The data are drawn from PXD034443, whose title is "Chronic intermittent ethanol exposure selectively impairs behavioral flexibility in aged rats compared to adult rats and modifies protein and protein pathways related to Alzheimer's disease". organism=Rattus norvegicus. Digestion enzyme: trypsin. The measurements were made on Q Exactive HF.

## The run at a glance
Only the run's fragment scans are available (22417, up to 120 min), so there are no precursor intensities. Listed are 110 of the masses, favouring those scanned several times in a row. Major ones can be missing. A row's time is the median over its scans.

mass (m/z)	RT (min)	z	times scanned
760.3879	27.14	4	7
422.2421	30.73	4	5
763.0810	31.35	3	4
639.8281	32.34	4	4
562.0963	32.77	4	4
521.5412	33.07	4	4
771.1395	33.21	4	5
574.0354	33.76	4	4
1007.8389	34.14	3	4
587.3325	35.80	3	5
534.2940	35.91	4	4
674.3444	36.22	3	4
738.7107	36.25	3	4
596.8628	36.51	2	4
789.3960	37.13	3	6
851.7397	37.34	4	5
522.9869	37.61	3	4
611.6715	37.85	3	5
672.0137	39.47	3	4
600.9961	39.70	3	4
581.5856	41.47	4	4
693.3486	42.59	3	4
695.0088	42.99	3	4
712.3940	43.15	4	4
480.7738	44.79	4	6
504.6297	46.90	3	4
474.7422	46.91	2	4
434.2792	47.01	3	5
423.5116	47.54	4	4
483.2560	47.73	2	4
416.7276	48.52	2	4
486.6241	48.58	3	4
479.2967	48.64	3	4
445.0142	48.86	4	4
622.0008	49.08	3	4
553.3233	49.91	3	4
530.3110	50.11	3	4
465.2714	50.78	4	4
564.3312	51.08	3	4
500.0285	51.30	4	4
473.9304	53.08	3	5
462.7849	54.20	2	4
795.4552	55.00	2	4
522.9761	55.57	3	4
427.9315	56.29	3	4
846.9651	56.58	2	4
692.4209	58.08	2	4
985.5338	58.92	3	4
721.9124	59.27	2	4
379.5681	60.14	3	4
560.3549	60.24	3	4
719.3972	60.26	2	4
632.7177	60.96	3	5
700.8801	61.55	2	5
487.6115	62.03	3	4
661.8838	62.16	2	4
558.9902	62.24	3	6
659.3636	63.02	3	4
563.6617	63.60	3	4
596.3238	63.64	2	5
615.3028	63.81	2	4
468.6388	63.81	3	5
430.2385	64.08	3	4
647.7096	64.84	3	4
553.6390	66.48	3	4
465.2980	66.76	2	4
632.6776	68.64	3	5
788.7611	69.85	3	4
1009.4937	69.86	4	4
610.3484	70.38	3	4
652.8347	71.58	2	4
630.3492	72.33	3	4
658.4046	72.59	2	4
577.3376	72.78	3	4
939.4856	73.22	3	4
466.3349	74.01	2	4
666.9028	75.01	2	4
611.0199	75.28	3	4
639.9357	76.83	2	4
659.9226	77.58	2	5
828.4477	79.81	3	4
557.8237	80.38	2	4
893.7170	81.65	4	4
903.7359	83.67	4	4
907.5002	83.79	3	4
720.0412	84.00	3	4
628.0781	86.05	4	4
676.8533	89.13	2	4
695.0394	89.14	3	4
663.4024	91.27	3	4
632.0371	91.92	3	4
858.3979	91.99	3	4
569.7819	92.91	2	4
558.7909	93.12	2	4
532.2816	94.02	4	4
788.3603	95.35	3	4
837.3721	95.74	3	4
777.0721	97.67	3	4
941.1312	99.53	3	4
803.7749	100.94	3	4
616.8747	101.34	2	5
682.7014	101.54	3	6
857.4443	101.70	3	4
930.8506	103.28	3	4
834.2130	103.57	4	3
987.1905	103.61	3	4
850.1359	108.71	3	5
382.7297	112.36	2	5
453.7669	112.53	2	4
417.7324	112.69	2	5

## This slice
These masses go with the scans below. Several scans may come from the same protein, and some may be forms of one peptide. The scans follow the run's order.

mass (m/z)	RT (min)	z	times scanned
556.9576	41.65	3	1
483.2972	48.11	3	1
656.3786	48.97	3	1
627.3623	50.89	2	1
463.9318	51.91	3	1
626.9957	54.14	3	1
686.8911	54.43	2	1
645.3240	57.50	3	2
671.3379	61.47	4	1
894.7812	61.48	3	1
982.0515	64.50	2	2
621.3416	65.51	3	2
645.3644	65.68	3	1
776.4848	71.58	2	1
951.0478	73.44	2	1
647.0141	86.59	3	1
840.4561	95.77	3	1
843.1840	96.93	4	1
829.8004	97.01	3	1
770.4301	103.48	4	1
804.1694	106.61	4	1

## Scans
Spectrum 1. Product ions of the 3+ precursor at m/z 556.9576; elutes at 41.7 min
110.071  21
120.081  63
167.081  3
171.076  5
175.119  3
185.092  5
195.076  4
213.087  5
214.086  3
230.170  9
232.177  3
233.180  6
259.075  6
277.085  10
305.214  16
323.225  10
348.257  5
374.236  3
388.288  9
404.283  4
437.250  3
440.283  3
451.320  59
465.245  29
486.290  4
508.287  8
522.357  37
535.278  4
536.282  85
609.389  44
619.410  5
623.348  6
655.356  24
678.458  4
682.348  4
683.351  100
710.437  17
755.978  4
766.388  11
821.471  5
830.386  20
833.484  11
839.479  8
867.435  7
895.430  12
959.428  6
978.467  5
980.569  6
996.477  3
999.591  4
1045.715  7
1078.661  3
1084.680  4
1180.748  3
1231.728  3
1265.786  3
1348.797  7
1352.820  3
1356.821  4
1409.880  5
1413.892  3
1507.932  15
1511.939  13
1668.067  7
Peaks accounted for: 120.081 immonium F, 259.075 internal M(+15.99)E-H2O, 277.085 internal M(+15.99)E, 305.214 whole tag, 437.250 a1, 451.320 y1, 465.245 b1, 508.287 a2, 522.357 y2, 536.282 b2, 609.389 y3, 655.356 a3, 683.351 b3, 710.437 y4, 766.388 b4-CH4SO, 821.471 y5-H2O, 830.386 b4, 839.479 y5, 895.430 b5-CH4SO, 959.428 b5, 996.477 b6-CH4SO
Best candidate: (+304.21)-C(+57.02)AFM(+15.99)ETSAK(+304.21) (prob. 99%)
Protein: DIRAS family GTPase 2 (Diras2, A0A8I5ZKR8)

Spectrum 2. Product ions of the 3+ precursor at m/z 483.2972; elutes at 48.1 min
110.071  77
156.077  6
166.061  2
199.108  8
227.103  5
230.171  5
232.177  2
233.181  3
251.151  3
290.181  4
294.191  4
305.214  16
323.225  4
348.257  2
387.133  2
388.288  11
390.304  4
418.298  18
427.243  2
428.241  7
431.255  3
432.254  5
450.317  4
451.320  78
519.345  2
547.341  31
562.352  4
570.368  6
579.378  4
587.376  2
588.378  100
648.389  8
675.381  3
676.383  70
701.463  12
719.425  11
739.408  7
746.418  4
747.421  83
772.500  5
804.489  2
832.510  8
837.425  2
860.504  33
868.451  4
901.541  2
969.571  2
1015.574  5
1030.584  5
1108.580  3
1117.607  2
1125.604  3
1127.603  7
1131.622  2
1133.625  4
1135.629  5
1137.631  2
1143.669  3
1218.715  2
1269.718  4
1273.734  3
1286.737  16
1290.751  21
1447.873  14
Peaks accounted for: 110.071 immonium H, 251.151 internal LH, 305.214 whole tag, 390.304 a1, 418.298 b1, 451.320 y1, 519.345 a2, 547.341 b2, 570.368 y2-H2O, 588.378 y2, 648.389 a3, 676.383 b3, 701.463 y3, 719.425 a4, 747.421 b4, 772.500 y4, 832.510 a5, 860.504 b5, 901.541 y5, 1030.584 y6, 1447.873 prec
Best candidate: (+304.21)-LEEALHK(+304.21) (prob. 99%)
Protein: Sorting nexin (Snx18, D3ZZ38)

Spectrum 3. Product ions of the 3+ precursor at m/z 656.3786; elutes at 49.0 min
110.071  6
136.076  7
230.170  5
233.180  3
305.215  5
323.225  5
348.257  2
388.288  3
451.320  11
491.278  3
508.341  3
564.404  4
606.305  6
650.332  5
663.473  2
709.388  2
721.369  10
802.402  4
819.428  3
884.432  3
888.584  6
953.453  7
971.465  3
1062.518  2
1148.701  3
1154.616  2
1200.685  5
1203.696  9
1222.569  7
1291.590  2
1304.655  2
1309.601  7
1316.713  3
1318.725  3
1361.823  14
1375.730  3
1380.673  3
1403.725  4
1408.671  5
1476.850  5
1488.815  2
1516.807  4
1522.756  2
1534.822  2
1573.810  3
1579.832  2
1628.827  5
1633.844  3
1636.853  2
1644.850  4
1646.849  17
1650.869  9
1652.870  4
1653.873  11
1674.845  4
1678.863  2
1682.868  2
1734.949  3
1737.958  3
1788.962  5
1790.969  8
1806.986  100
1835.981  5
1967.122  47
Peaks accounted for: 305.215 whole tag, 348.257 a1, 451.320 y1, 491.278 b2, 564.404 y2, 606.305 b3, 663.473 y3, 802.402 b5-NH3, 819.428 b5, 888.584 y5, 1062.518 b7-NH3, 1148.701 y7, 1304.655 b9, 1361.823 y9, 1375.730 a10, 1403.725 b10, 1476.850 y10, 1488.815 a11, 1516.807 b11, 1967.122 prec
Best candidate: (+304.21)-ADDGRP(+15.99)FPQVIK(+304.21) (prob. 75%)
Protein: Fructose-bisphosphate aldolase A (Aldoa, P05065), if the peptide is right

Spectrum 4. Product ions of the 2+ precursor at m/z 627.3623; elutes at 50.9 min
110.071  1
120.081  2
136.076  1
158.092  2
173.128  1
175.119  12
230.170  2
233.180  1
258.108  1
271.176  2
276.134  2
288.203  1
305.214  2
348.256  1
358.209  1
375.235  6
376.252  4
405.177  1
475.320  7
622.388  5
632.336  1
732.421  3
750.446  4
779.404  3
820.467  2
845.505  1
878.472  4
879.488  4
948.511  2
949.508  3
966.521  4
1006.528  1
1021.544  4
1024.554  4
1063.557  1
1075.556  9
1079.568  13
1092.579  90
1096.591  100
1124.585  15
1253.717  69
Peaks accounted for: 120.081 immonium F, 158.092 y1-NH3, 175.119 y1, 271.176 y2-NH3, 288.203 y2, 305.214 whole tag, 348.256 a1, 358.209 y3-NH3, 375.235 y3, 376.252 b1, 475.320 b2, 622.388 b3, 632.336 y5, 750.446 b4, 779.404 y6, 878.472 y7, 879.488 b5, 948.511 b6-H2O, 949.508 b6-H2O M+1, 966.521 b6, 1253.717 prec
Best candidate: (+304.21)-AVFQESIR (prob. 99%)
Protein: Kinesin-like protein KIF2A (Kif2a, Q9WV63)

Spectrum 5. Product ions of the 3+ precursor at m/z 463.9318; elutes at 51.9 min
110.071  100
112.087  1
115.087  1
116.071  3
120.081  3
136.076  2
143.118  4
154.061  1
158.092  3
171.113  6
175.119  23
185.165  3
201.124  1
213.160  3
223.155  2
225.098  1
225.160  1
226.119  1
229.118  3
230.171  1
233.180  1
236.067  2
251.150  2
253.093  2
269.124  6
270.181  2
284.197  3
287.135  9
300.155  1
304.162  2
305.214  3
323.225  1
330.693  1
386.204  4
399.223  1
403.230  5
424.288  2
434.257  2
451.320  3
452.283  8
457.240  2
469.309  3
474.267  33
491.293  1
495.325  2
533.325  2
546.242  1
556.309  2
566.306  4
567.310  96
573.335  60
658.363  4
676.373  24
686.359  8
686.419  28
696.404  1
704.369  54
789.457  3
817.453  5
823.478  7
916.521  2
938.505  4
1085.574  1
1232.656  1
Peaks accounted for: 110.071 immonium H, 112.087 immonium R-NH3, 120.081 immonium F, 143.118 internal VA-CO, 158.092 y1-NH3, 171.113 internal VA, 175.119 y1, 185.165 internal LV-CO, 201.124 internal VE-CO, 213.160 internal LV, 223.155 internal HL-CO, 225.098 internal DH-CO, 229.118 internal VE, 251.150 internal HL, 253.093 internal DH, 270.181 internal VAV, 284.197 internal LVA, 287.135 y2-NH3, 300.155 internal AVE, 304.162 y2, 305.214 whole tag, 386.204 y3-NH3, 399.223 internal VAVE, 403.230 y3, 424.288 a1, 452.283 b1, 457.240 y4-NH3, 474.267 y4, 556.309 y5-NH3, 567.310 b2, 573.335 y5, 676.373 a3, 686.359 b3-H2O, 686.419 y6, 704.369 b3, 789.457 a4, 817.453 b4, 823.478 y7, 916.521 b5, 938.505 y8
Best candidate: (+304.21)-FDHLVAVER (prob. 99%)
Protein: D-glutamate cyclase, mitochondrial (Dglucy, D4A9W3)

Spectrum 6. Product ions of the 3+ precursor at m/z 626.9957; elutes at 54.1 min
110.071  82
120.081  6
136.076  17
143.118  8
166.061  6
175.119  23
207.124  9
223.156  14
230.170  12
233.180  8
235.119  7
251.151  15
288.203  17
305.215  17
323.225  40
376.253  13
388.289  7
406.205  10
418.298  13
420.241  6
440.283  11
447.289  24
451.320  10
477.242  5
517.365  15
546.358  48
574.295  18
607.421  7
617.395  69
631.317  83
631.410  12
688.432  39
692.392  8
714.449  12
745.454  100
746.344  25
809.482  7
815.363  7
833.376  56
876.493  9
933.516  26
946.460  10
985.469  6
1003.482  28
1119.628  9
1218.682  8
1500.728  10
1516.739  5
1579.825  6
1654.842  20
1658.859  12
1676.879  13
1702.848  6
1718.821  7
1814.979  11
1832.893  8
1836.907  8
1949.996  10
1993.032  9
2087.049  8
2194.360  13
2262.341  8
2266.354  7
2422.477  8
Peaks accounted for: 175.119 y1, 305.215 whole tag, 376.253 b1, 406.205 y4, 447.289 b2, 477.242 y5, 546.358 b3, 574.295 y6, 617.395 b4, 631.317 y7, 688.432 b5, 745.454 b6, 746.344 y8, 815.363 y9-H2O, 833.376 y9, 876.493 b7, 933.516 b8, 946.460 y10, 985.469 y11-H2O, 1003.482 y11
Best candidate: (+304.21)-AAVAAGMGLSDGPAGSSR (prob. 99%)
Protein: Threonylcarbamoyl-AMP synthase (Yrdc, Q499R4)

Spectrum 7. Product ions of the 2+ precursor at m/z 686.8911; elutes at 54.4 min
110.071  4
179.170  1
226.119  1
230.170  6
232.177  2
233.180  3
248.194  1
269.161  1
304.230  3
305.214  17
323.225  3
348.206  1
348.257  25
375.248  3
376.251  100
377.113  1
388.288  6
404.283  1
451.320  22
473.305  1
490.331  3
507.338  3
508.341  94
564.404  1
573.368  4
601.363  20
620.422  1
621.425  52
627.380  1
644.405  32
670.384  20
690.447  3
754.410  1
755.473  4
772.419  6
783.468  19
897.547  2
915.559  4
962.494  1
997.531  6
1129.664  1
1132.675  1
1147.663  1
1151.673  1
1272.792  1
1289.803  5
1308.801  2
Peaks accounted for: 226.119 internal PQ, 305.214 whole tag, 348.257 a1, 376.251 b1, 377.113 internal PQC(+47.98), 451.320 y1, 473.305 b2, 490.331 y2-H2O, 508.341 y2, 573.368 a3, 601.363 b3, 621.425 y3, 754.410 y4-H2O, 772.419 y4, 997.531 y6
Best candidate: (+304.21)-APQC(+47.98)LGK(+304.21) (prob. 90%)
Protein: Heterogeneous nuclear ribonucleoprotein U (Hnrnpu, Q6IMY8)

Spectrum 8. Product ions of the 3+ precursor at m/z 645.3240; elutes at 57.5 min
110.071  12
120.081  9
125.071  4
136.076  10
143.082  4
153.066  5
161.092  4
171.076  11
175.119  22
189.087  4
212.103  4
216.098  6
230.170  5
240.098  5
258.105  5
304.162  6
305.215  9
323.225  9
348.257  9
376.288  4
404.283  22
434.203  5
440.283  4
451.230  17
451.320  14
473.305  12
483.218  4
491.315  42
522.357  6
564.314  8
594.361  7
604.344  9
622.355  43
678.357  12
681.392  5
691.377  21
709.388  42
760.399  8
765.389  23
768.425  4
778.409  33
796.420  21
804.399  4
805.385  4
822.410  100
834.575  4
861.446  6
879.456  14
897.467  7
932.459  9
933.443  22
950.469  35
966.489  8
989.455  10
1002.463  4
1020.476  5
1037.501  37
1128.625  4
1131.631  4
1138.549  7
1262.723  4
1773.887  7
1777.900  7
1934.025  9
Peaks accounted for: 120.081 immonium F, 161.092 internal ST-CO, 171.076 internal ST-H2O, 175.119 y1, 189.087 internal ST, 216.098 internal SQ, 304.162 y2, 305.215 whole tag, 376.288 a1, 404.283 b1, 434.203 y3-NH3, 451.230 y3, 473.305 b2-H2O, 491.315 b2, 564.314 y4, 594.361 a3, 604.344 b3-H2O, 622.355 b3, 678.357 y5, 681.392 a4, 691.377 b4-H2O, 709.388 b4, 765.389 y6, 768.425 a5, 778.409 b5-H2O, 796.420 b5, 804.399 y7-H2O, 805.385 y7-NH3, 822.410 y7, 879.456 b6-H2O, 897.467 b6, 932.459 y8-H2O, 933.443 y8-NH3, 950.469 y8, 966.489 b7-H2O, 1020.476 y9-NH3, 1037.501 y9, 1138.549 y10
Best candidate: (+304.21)-VSMSSTSQGSNIFER (prob. 99%)
Protein: Syndecan-4 (Sdc4, P34901)

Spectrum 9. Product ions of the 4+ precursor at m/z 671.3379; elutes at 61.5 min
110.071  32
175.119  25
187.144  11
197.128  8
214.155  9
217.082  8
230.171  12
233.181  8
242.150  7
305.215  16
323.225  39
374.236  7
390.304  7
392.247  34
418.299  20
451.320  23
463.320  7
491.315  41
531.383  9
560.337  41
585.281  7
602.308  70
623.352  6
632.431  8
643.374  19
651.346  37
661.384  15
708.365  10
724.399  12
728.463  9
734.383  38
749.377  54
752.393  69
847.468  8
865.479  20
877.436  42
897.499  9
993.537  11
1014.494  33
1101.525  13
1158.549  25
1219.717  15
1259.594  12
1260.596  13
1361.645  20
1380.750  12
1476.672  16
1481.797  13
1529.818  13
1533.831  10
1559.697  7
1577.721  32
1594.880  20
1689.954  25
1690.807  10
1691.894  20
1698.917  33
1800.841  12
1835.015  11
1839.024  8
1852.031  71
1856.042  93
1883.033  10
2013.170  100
Peaks accounted for: 110.071 immonium H, 175.119 y1, 214.155 internal LQ-CO, 217.082 internal TD, 242.150 internal LQ, 305.215 whole tag, 392.247 b1, 463.320 a2, 491.315 b2, 585.281 y5-NH3, 602.308 y5, 623.352 a3, 651.346 b3, 724.399 a4, 734.383 b4-H2O, 749.377 y6, 752.393 b4, 847.468 b5-H2O, 865.479 b5, 877.436 y7, 993.537 b6, 1014.494 y8, 1101.525 y9, 1158.549 y10, 1259.594 y11, 1260.596 y11 M+1, 1559.697 y14-NH3, 1800.841 y16-NH3
Best candidate: (+304.21)-SVC(+57.02)TLQITDTTGSHQFPAMQR (prob. 99%)
Protein: a variant or close relative of DIRAS family GTPase 2 (Diras2, A0A8I5ZKR8)

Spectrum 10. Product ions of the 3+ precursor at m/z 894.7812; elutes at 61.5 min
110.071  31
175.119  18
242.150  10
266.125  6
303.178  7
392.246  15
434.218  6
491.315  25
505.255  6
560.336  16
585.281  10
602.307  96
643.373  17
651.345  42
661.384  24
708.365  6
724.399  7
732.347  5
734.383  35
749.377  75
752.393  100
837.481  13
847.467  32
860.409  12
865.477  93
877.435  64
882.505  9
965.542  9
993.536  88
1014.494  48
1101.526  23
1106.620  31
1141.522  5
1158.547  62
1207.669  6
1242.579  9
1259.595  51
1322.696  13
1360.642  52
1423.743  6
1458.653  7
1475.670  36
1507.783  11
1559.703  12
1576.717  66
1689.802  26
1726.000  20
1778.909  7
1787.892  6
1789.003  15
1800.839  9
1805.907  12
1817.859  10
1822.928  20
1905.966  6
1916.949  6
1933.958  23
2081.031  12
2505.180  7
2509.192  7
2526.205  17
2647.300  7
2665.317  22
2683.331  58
Same neutral mass as scan 9, at another charge and at about the same time. The peaks in common include that scan's y1, y5, y6, y7, y8, y9, y10 and y11.
Peaks accounted for: 110.071 immonium H, 175.119 y1, 242.150 internal LQ, 266.125 internal HQ, 303.178 y2, 392.246 b1, 434.218 y3, 491.315 b2, 505.255 y4, 585.281 y5-NH3, 602.307 y5, 651.345 b3, 724.399 a4, 732.347 y6-NH3, 734.383 b4-H2O, 749.377 y6, 752.393 b4, 837.481 a5, 847.467 b5-H2O, 860.409 y7-NH3, 865.477 b5, 877.435 y7, 965.542 a6, 993.536 b6, 1014.494 y8, 1101.526 y9, 1106.620 b7, 1141.522 y10-NH3, 1158.547 y10, 1207.669 b8, 1242.579 y11-NH3, 1259.595 y11, 1322.696 b9, 1360.642 y12, 1423.743 b10, 1458.653 y13-NH3, 1475.670 y13, 1559.703 y14-NH3, 1576.717 y14, 1689.802 y15, 1787.892 b14-H2O, 1800.839 y16-NH3, 1805.907 b14, 1817.859 y16, 1905.966 a15, 1916.949 b15-NH3, 1933.958 b15, 2081.031 b16
Best candidate: (+304.21)-SVC(+57.02)TLQITDTTGSHQFPAMQR (prob. 99%)
Protein: a variant or close relative of DIRAS family GTPase 2 (Diras2, A0A8I5ZKR8)

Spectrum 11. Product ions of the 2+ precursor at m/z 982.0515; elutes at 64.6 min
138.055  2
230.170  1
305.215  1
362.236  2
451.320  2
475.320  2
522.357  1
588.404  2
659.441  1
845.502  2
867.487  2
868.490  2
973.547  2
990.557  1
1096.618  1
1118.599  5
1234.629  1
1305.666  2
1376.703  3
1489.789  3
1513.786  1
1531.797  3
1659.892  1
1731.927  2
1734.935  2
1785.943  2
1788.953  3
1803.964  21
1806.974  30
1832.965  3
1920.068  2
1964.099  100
Peaks accounted for: 305.215 whole tag, 362.236 b1, 451.320 y1, 475.320 b2, 522.357 y2, 588.404 b3, 659.441 b4, 845.502 b6, 973.547 prec-NH3++, 1118.599 y8
Best candidate: (+304.21)-GILAADESTGSIAK(+304.21) with a sodium ion in place of a proton (+21.982 Da); the site is not settled (prob. 40%)
Protein: Fructose-bisphosphate aldolase A (Aldoa, P05065), if the peptide is right

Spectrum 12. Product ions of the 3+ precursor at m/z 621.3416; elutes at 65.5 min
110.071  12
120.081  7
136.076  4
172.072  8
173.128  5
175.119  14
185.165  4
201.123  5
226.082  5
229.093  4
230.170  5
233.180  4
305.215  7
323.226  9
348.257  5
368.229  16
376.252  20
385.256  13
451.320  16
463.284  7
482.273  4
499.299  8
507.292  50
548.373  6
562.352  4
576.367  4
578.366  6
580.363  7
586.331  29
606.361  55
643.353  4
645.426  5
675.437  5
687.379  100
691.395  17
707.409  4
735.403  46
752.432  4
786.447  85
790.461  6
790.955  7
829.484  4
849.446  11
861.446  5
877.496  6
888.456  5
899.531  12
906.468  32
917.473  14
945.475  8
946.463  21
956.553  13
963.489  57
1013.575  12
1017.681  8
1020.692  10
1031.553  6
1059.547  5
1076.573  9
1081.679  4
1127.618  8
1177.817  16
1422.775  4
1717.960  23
Peaks accounted for: 172.072 internal NG, 173.128 internal VT-CO, 175.119 y1, 201.123 internal VT, 229.093 internal NGG, 305.215 whole tag, 348.257 a1, 368.229 y3-NH3, 376.252 b1, 385.256 y3, 482.273 y4-NH3, 499.299 y4, 507.292 b2, 578.366 a3, 586.331 y5, 606.361 b3, 687.379 y6, 707.409 a4, 735.403 b4, 786.447 y7, 849.446 b5, 888.456 b6-H2O, 899.531 y8, 906.468 b6, 945.475 b7-H2O, 946.463 b7-NH3, 956.553 y9, 963.489 b7, 1013.575 y10, 1059.547 b8-NH3, 1076.573 b8, 1127.618 y11
Best candidate: (+304.21)-AMVENGGLVTSNPLR (prob. 99%)
Protein: Very long-chain specific acyl-CoA dehydrogenase, mitochondrial (Acadvl, P45953)

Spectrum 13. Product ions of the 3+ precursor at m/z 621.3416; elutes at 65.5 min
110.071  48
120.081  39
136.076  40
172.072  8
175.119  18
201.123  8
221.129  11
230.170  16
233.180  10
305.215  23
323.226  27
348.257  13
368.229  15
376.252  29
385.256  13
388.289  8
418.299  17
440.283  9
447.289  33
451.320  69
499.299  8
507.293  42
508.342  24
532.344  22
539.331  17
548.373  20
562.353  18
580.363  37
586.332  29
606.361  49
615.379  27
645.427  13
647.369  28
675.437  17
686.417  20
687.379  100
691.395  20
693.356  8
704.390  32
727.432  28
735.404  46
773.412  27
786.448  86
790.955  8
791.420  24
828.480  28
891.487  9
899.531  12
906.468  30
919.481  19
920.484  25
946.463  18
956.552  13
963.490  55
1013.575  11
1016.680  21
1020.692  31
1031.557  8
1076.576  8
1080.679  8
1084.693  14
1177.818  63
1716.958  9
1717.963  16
The same precursor as scan 12 and at about the same time. The peaks in common include scan 12's y3, y4, y5, y6, y7, y8, y9 and y10.
Peaks accounted for: 175.119 y1, 305.215 whole tag, 348.257 a1, 368.229 y3-NH3, 376.252 b1, 385.256 y3, 499.299 y4, 507.293 b2, 586.332 y5, 606.361 b3, 687.379 y6, 735.404 b4, 786.448 y7, 899.531 y8, 906.468 b6, 946.463 b7-NH3, 956.552 y9, 963.490 b7, 1013.575 y10, 1076.576 b8
Best candidate: (+304.21)-AMVENGGLVTSNPLR (prob. 99%)
Protein: Very long-chain specific acyl-CoA dehydrogenase, mitochondrial (Acadvl, P45953)
Probable second peptide in the scan: (+304.21)-LNDGSQITFEK(+304.21), charge 3, m/z 620.68; its peaks: 451.320 y1, 532.344 b2, 580.363 y2, 647.369 b3, 704.390 b4, 727.432 y3, 791.420 b5, 828.480 y4, 919.481 b6

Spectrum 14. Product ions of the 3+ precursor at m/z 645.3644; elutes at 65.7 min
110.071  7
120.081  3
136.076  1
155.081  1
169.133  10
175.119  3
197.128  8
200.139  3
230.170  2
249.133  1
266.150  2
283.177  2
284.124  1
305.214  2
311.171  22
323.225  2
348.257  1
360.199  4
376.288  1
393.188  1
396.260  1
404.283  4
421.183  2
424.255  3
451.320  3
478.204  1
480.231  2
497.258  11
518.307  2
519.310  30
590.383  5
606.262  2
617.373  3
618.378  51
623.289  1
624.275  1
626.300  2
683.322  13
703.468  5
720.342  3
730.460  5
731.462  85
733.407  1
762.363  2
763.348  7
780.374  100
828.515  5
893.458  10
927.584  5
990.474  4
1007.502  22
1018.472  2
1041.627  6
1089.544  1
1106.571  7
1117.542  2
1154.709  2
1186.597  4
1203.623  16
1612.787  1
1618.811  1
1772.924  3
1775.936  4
Peaks accounted for: 110.071 immonium H, 155.081 internal PG, 169.133 internal PV-CO, 175.119 y1, 197.128 internal PV, 249.133 y4++, 284.124 internal PGE, 305.214 whole tag, 311.171 internal PVN, 360.199 y3, 376.288 a1, 404.283 b1, 421.183 internal PGEH, 424.255 internal LPVN, 478.204 internal PGEHG, 480.231 y4-NH3, 497.258 y4, 519.310 b2, 590.383 a3, 606.262 internal PGEHGQ, 618.378 b3, 626.300 y5, 683.322 y6, 703.468 a4, 731.462 b4, 762.363 y7-H2O, 763.348 y7-NH3, 780.374 y7, 828.515 b5, 893.458 y8, 927.584 b6, 990.474 y9-NH3, 1007.502 y9, 1041.627 b7, 1089.544 y10-NH3, 1106.571 y10, 1154.709 b8, 1186.597 y11-NH3, 1203.623 y11
Best candidate: (+304.21)-VDVLPVNLPGEHGQR (prob. 99%)
Protein: Fibronectin (Fn1, P04937)

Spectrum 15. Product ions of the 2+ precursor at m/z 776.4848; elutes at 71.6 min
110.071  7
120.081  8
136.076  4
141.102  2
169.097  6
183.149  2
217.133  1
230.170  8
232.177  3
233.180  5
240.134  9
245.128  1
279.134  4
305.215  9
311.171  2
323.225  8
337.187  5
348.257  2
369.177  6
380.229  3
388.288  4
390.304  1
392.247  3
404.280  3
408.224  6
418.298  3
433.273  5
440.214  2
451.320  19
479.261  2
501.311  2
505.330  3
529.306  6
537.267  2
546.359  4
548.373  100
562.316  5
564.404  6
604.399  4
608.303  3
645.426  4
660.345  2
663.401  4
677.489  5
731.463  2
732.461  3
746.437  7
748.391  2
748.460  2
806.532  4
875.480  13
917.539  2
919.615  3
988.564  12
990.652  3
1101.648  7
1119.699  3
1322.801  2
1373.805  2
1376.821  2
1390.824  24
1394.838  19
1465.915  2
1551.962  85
Peaks accounted for: 305.215 whole tag, 433.273 b1, 451.320 y1, 562.316 b2, 564.404 y2, 677.489 y3, 746.437 b4, 806.532 y4, 875.480 b5, 919.615 y5, 988.564 b6, 990.652 y6, 1101.648 b7, 1119.699 y7, 1551.962 prec
Best candidate: (+304.21)-QEALELIK(+304.21) (prob. 99%)
Protein: Complement C3 (C3, P01026)

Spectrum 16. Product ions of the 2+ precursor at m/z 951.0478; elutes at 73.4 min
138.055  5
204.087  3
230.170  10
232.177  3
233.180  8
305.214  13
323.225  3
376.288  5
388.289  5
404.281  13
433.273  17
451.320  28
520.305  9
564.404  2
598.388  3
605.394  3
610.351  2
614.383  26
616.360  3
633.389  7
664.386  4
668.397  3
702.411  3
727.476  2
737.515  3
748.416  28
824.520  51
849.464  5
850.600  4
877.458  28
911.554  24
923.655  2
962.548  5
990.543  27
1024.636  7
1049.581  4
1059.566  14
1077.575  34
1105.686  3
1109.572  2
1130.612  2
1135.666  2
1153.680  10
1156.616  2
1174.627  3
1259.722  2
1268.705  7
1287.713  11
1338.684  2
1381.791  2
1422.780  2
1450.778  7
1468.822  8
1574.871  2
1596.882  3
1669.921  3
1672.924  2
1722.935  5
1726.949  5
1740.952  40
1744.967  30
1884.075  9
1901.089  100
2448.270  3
Peaks accounted for: 305.214 whole tag, 433.273 b1, 451.320 y1, 520.305 b2, 605.394 a3, 614.383 y2, 616.360 b3-NH3, 633.389 b3, 748.416 b4, 824.520 y4, 849.464 a5, 877.458 b5, 911.554 y5, 962.548 a6, 990.543 b6, 1024.636 y6, 1049.581 a7, 1059.566 b7-H2O, 1077.575 b7, 1135.666 y7-H2O, 1153.680 y7, 1156.616 b8-H2O, 1174.627 b8, 1259.722 a9, 1268.705 y8, 1287.713 b9, 1381.791 y9, 1422.780 a10, 1450.778 b10, 1468.822 y10, 1901.089 prec
Best candidate: (+304.21)-QSLDELSPIYK(+304.21) (prob. 99%)
Protein: a variant or close relative of DIRAS family GTPase 2 (Diras2, A0A8I5ZKR8)

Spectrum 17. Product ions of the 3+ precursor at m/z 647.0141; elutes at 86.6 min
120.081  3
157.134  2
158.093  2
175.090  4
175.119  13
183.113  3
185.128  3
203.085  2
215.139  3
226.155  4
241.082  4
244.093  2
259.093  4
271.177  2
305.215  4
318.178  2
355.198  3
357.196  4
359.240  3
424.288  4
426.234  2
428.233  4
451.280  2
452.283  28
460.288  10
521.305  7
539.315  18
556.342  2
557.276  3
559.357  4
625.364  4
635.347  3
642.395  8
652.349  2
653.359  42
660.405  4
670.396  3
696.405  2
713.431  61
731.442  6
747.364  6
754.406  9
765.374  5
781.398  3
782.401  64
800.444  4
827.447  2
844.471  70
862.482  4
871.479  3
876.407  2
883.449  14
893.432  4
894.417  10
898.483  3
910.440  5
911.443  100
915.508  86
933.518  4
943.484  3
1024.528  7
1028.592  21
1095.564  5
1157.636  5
Peaks accounted for: none
Best candidate: unidentified

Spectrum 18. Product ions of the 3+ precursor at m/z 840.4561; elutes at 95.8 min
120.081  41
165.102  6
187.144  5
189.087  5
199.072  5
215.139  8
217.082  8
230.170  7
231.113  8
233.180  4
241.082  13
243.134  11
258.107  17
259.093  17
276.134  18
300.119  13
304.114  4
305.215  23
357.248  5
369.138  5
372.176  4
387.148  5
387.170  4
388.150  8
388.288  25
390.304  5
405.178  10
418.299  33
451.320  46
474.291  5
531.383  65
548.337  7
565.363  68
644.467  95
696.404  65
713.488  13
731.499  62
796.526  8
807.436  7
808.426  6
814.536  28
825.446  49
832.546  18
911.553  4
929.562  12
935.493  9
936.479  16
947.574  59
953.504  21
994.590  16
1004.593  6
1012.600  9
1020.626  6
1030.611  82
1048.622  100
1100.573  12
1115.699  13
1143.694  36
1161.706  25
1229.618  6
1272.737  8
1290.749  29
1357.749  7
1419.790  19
Peaks accounted for: 120.081 immonium F, 187.144 internal TL-CO, 189.087 internal ST, 199.072 internal TD-H2O, 215.139 internal TL, 217.082 internal TD, 241.082 internal EE-H2O, 243.134 internal LE, 258.107 internal QE, 259.093 internal EE, 276.134 internal FQ, 304.114 internal STD, 305.215 whole tag, 372.176 internal LEE, 387.170 internal EFQ-H2O, 390.304 a1, 405.178 internal EFQ, 418.299 b1, 451.320 y1, 531.383 b2, 548.337 y2-NH3, 565.363 y2, 644.467 b3, 696.404 y3, 713.488 b4-H2O, 731.499 b4, 807.436 y4-H2O, 808.426 y4-NH3, 814.536 b5-H2O, 825.446 y4, 832.546 b5, 929.562 b6-H2O, 935.493 y5-H2O, 936.479 y5-NH3, 947.574 b6, 953.504 y5, 1020.626 a7, 1030.611 b7-H2O, 1048.622 b7, 1100.573 y6, 1143.694 b8-H2O, 1161.706 b8, 1229.618 y7, 1272.737 b9-H2O, 1290.749 b9, 1419.790 b10
Best candidate: (+304.21)-LILSTDTLEEFQEMNK(+304.21) (prob. 99%)
Protein: Ubiquinol-cytochrome-c reductase complex assembly factor 2 (Uqcc2, B5DFN3)

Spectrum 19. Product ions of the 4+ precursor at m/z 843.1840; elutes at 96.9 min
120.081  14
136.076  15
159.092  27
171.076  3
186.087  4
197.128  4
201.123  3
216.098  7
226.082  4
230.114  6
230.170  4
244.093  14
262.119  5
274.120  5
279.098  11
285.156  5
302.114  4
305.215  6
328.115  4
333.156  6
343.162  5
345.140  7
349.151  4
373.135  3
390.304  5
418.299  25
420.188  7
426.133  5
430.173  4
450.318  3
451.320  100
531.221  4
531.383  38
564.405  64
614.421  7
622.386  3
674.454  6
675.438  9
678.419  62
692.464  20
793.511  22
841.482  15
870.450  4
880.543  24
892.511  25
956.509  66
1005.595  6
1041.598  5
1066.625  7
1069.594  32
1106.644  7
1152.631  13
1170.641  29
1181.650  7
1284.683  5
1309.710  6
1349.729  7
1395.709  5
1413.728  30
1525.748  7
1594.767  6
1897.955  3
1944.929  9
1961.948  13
Peaks accounted for: 120.081 immonium F, 136.076 immonium Y, 159.092 immonium W, 186.087 internal NA, 216.098 internal TN, 226.082 internal NE-H2O, 230.114 internal TQ, 244.093 internal NE, 262.119 internal FN, 274.120 internal WS, 279.098 internal YD, 285.156 internal NAV, 302.114 internal DW, 305.215 whole tag, 333.156 internal FNA, 343.162 internal VQD, 345.140 internal TNE, 349.151 internal SFN, 373.135 internal NEE, 390.304 a1, 418.299 b1, 420.188 internal SFNA, 426.133 internal M(+15.99)YD, 430.173 internal QDW, 451.320 y1, 531.383 b2, 564.405 y2, 614.421 b3-CH4SO, 674.454 y3-H2O, 675.438 y3-NH3, 678.419 b3, 692.464 y3, 793.511 y4, 841.482 b4, 880.543 y5, 892.511 b5-CH4SO, 956.509 b5, 1005.595 b6-CH4SO, 1041.598 a6, 1066.625 y6, 1069.594 b6, 1106.644 b7-CH4SO, 1152.631 b7-H2O, 1170.641 b7, 1181.650 y7, 1284.683 b8, 1309.710 y8, 1349.729 b9-CH4SO, 1395.709 b9-H2O, 1413.728 b9, 1525.748 b10-NH3, 1897.955 b14-CH4SO, 1944.929 b14-NH3, 1961.948 b14
Best candidate: (+304.21)-ILM(+15.99)YDITNEESFNAVQDWSTQIK(+304.21) (prob. 99%)
Protein: Ras-related protein Rab-3A (Rab3a, P63012) (or a close relative)

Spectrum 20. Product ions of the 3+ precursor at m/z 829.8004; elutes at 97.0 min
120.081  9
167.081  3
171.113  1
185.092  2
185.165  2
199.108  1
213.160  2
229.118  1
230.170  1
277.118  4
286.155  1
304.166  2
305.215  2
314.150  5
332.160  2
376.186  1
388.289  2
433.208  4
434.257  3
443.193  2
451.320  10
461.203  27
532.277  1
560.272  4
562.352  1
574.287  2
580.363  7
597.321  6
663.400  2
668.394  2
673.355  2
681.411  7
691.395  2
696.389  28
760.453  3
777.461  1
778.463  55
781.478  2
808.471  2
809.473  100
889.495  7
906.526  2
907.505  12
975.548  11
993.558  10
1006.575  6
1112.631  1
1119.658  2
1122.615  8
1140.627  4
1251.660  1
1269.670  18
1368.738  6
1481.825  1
Peaks accounted for: 120.081 immonium F, 167.081 internal PS-H2O, 171.113 internal PT-CO, 185.092 internal PS, 185.165 internal VL-CO, 199.108 internal PT, 213.160 internal VL, 229.118 internal EV, 277.118 internal FE, 305.215 whole tag, 314.150 internal PSF-H2O, 332.160 internal PSF, 376.186 internal FEV, 434.257 b1, 451.320 y1, 461.203 internal PSFE, 560.272 internal PSFEV, 562.352 y2-H2O, 580.363 y2, 597.321 b2, 663.400 y3-H2O, 668.394 a3, 673.355 internal PSFEVL, 681.411 y3, 696.389 b3, 760.453 y4-H2O, 778.463 y4, 781.478 a4, 809.473 b4, 889.495 y5-H2O, 906.526 b5, 907.505 y5, 975.548 b6-H2O, 993.558 b6, 1006.575 y6, 1112.631 a7, 1119.658 y7, 1122.615 b7-H2O, 1140.627 b7, 1251.660 b8-H2O, 1269.670 b8, 1368.738 b9, 1481.825 b10
Best candidate: (+304.21)-EYVLPSFEVLVEPTEK(+304.21) (prob. 99%)
Protein: Complement C3 (C3, P01026)

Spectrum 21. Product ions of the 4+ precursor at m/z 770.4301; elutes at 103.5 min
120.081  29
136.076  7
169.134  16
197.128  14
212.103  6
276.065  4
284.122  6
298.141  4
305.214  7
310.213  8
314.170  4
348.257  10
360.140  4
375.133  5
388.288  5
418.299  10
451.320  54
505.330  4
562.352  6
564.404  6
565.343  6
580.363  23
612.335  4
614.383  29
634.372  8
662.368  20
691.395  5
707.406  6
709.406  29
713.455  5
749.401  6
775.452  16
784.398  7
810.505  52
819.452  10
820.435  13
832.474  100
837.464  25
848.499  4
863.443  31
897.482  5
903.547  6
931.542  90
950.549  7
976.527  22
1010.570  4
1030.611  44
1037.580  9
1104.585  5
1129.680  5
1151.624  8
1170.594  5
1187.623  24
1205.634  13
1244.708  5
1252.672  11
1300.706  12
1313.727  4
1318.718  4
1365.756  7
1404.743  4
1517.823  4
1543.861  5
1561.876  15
Peaks accounted for: 169.134 internal PV-CO, 197.128 internal PV, 276.065 internal DC(+57.02), 305.214 whole tag, 310.213 internal LPV, 314.170 internal VVD, 375.133 internal VDC(+57.02), 418.299 b1, 451.320 y1, 562.352 y2-H2O, 580.363 y2, 612.335 internal PVLTNS, 634.372 a3, 662.368 b3, 691.395 y3-H2O, 709.406 y3, 775.452 b4, 819.452 y4-H2O, 820.435 y4-NH3, 832.474 b5, 837.464 y4, 903.547 a6, 931.542 b6, 950.549 y5, 1030.611 b7, 1037.580 y6, 1129.680 b8, 1151.624 y7, 1244.708 b9, 1252.672 y8, 1365.756 y9, 1404.743 b10, 1517.823 b11, 1543.861 y11-H2O, 1561.876 y11
Best candidate: (+304.21)-IEDLGVVVDC(+57.02)LPVLTNSLQEEK(+304.21) (prob. 99%)
Protein: Katanin regulatory subunit B1 like 1 (Katnbl1, A0ABK0LDA7)

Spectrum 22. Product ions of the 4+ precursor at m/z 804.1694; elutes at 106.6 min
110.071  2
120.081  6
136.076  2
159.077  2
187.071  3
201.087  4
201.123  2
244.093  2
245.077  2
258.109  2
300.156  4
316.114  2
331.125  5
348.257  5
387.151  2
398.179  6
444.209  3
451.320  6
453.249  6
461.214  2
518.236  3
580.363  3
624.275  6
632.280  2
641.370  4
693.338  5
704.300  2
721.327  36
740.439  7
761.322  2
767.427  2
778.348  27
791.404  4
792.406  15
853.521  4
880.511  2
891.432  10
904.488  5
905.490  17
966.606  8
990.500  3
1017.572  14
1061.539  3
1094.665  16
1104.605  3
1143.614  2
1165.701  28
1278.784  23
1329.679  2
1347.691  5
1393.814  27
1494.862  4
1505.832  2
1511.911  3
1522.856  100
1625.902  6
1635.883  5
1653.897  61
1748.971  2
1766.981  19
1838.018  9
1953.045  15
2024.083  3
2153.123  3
Peaks accounted for: 110.071 immonium H, 159.077 internal AD-CO, 187.071 internal AD, 201.087 internal AE, 244.093 y2-NH3, 245.077 internal DE, 258.109 internal ADA, 300.156 internal ALD, 316.114 internal DAE, 348.257 a1, 387.151 internal ADAE, 398.179 y3, 461.214 internal PPEH, 624.275 y5, 641.370 b4, 704.300 y6-NH3, 721.327 y6, 740.439 b5, 761.322 y7-NH3, 778.348 y7, 853.521 b6, 891.432 y8, 966.606 b7, 990.500 y9, 1061.539 y10, 1094.665 b8, 1165.701 b9, 1278.784 b10, 1393.814 b11, 1494.862 a12, 1505.832 b12-NH3, 1522.856 b12, 1625.902 a13, 1635.883 b13-H2O, 1653.897 b13, 1748.971 b14-H2O, 1766.981 b14, 1838.018 b15, 1953.045 b16, 2024.083 b17, 2153.123 b18
Best candidate: (+304.21)-AAHGVLLQALDEMLADAEAVLGPPEHNQ (prob. 99%)
Protein: Immunity-related GTPase Q (Irgq, A0ABK0M2S5)

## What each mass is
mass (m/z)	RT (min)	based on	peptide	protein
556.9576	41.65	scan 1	(+304.21)-C(+57.02)AFM(+15.99)ETSAK(+304.21)	Diras2
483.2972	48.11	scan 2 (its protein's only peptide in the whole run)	(+304.21)-LEEALHK(+304.21)	Snx18 (rests on one peptide)
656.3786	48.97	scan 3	(+304.21)-ADDGRP(+15.99)FPQVIK(+304.21) (uncertain)	Aldoa, if the peptide is right
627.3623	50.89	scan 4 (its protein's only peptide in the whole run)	(+304.21)-AVFQESIR	Kif2a (rests on one peptide)
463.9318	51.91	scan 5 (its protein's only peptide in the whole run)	(+304.21)-FDHLVAVER	Dglucy (rests on one peptide)
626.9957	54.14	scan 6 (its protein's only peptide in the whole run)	(+304.21)-AAVAAGMGLSDGPAGSSR	Yrdc (rests on one peptide)
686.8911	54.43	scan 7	(+304.21)-APQC(+47.98)LGK(+304.21)	Hnrnpu
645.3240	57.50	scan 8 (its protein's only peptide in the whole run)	(+304.21)-VSMSSTSQGSNIFER	Sdc4 (rests on one peptide)
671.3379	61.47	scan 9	(+304.21)-SVC(+57.02)TLQITDTTGSHQFPAMQR	a variant or close relative of Diras2
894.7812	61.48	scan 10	(+304.21)-SVC(+57.02)TLQITDTTGSHQFPAMQR	a variant or close relative of Diras2
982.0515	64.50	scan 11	(+304.21)-GILAADESTGSIAK(+304.21) with a sodium ion in place of a proton (+21.982 Da) (unlocalised) (only a guess)	Aldoa, if the peptide is right
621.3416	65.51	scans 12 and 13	(+304.21)-AMVENGGLVTSNPLR	Acadvl
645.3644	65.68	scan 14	(+304.21)-VDVLPVNLPGEHGQR	Fn1
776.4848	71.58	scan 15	(+304.21)-QEALELIK(+304.21)	C3
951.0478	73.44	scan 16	(+304.21)-QSLDELSPIYK(+304.21)	a variant or close relative of Diras2
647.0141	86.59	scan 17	not assigned	-
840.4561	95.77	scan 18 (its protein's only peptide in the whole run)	(+304.21)-LILSTDTLEEFQEMNK(+304.21)	Uqcc2 (rests on one peptide)
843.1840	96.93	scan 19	(+304.21)-ILM(+15.99)YDITNEESFNAVQDWSTQIK(+304.21)	Rab3a (or a close relative)
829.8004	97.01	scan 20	(+304.21)-EYVLPSFEVLVEPTEK(+304.21)	C3
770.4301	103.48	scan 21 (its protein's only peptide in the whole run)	(+304.21)-IEDLGVVVDC(+57.02)LPVLTNSLQEEK(+304.21)	Katnbl1 (rests on one peptide)
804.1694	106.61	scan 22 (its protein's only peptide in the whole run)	(+304.21)-AAHGVLLQALDEMLADAEAVLGPPEHNQ	Irgq (rests on one peptide)

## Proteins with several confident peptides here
- Scans 1, 9, 10 and 16: 3 peptides of DIRAS family GTPase 2 (Diras2, A0A8I5ZKR8) or of its close relatives.
- Scans 15 and 20: 2 peptides of Complement C3 (C3, P01026). These scans cover residues 226-241 and 1043-1050 of its 1663 residues.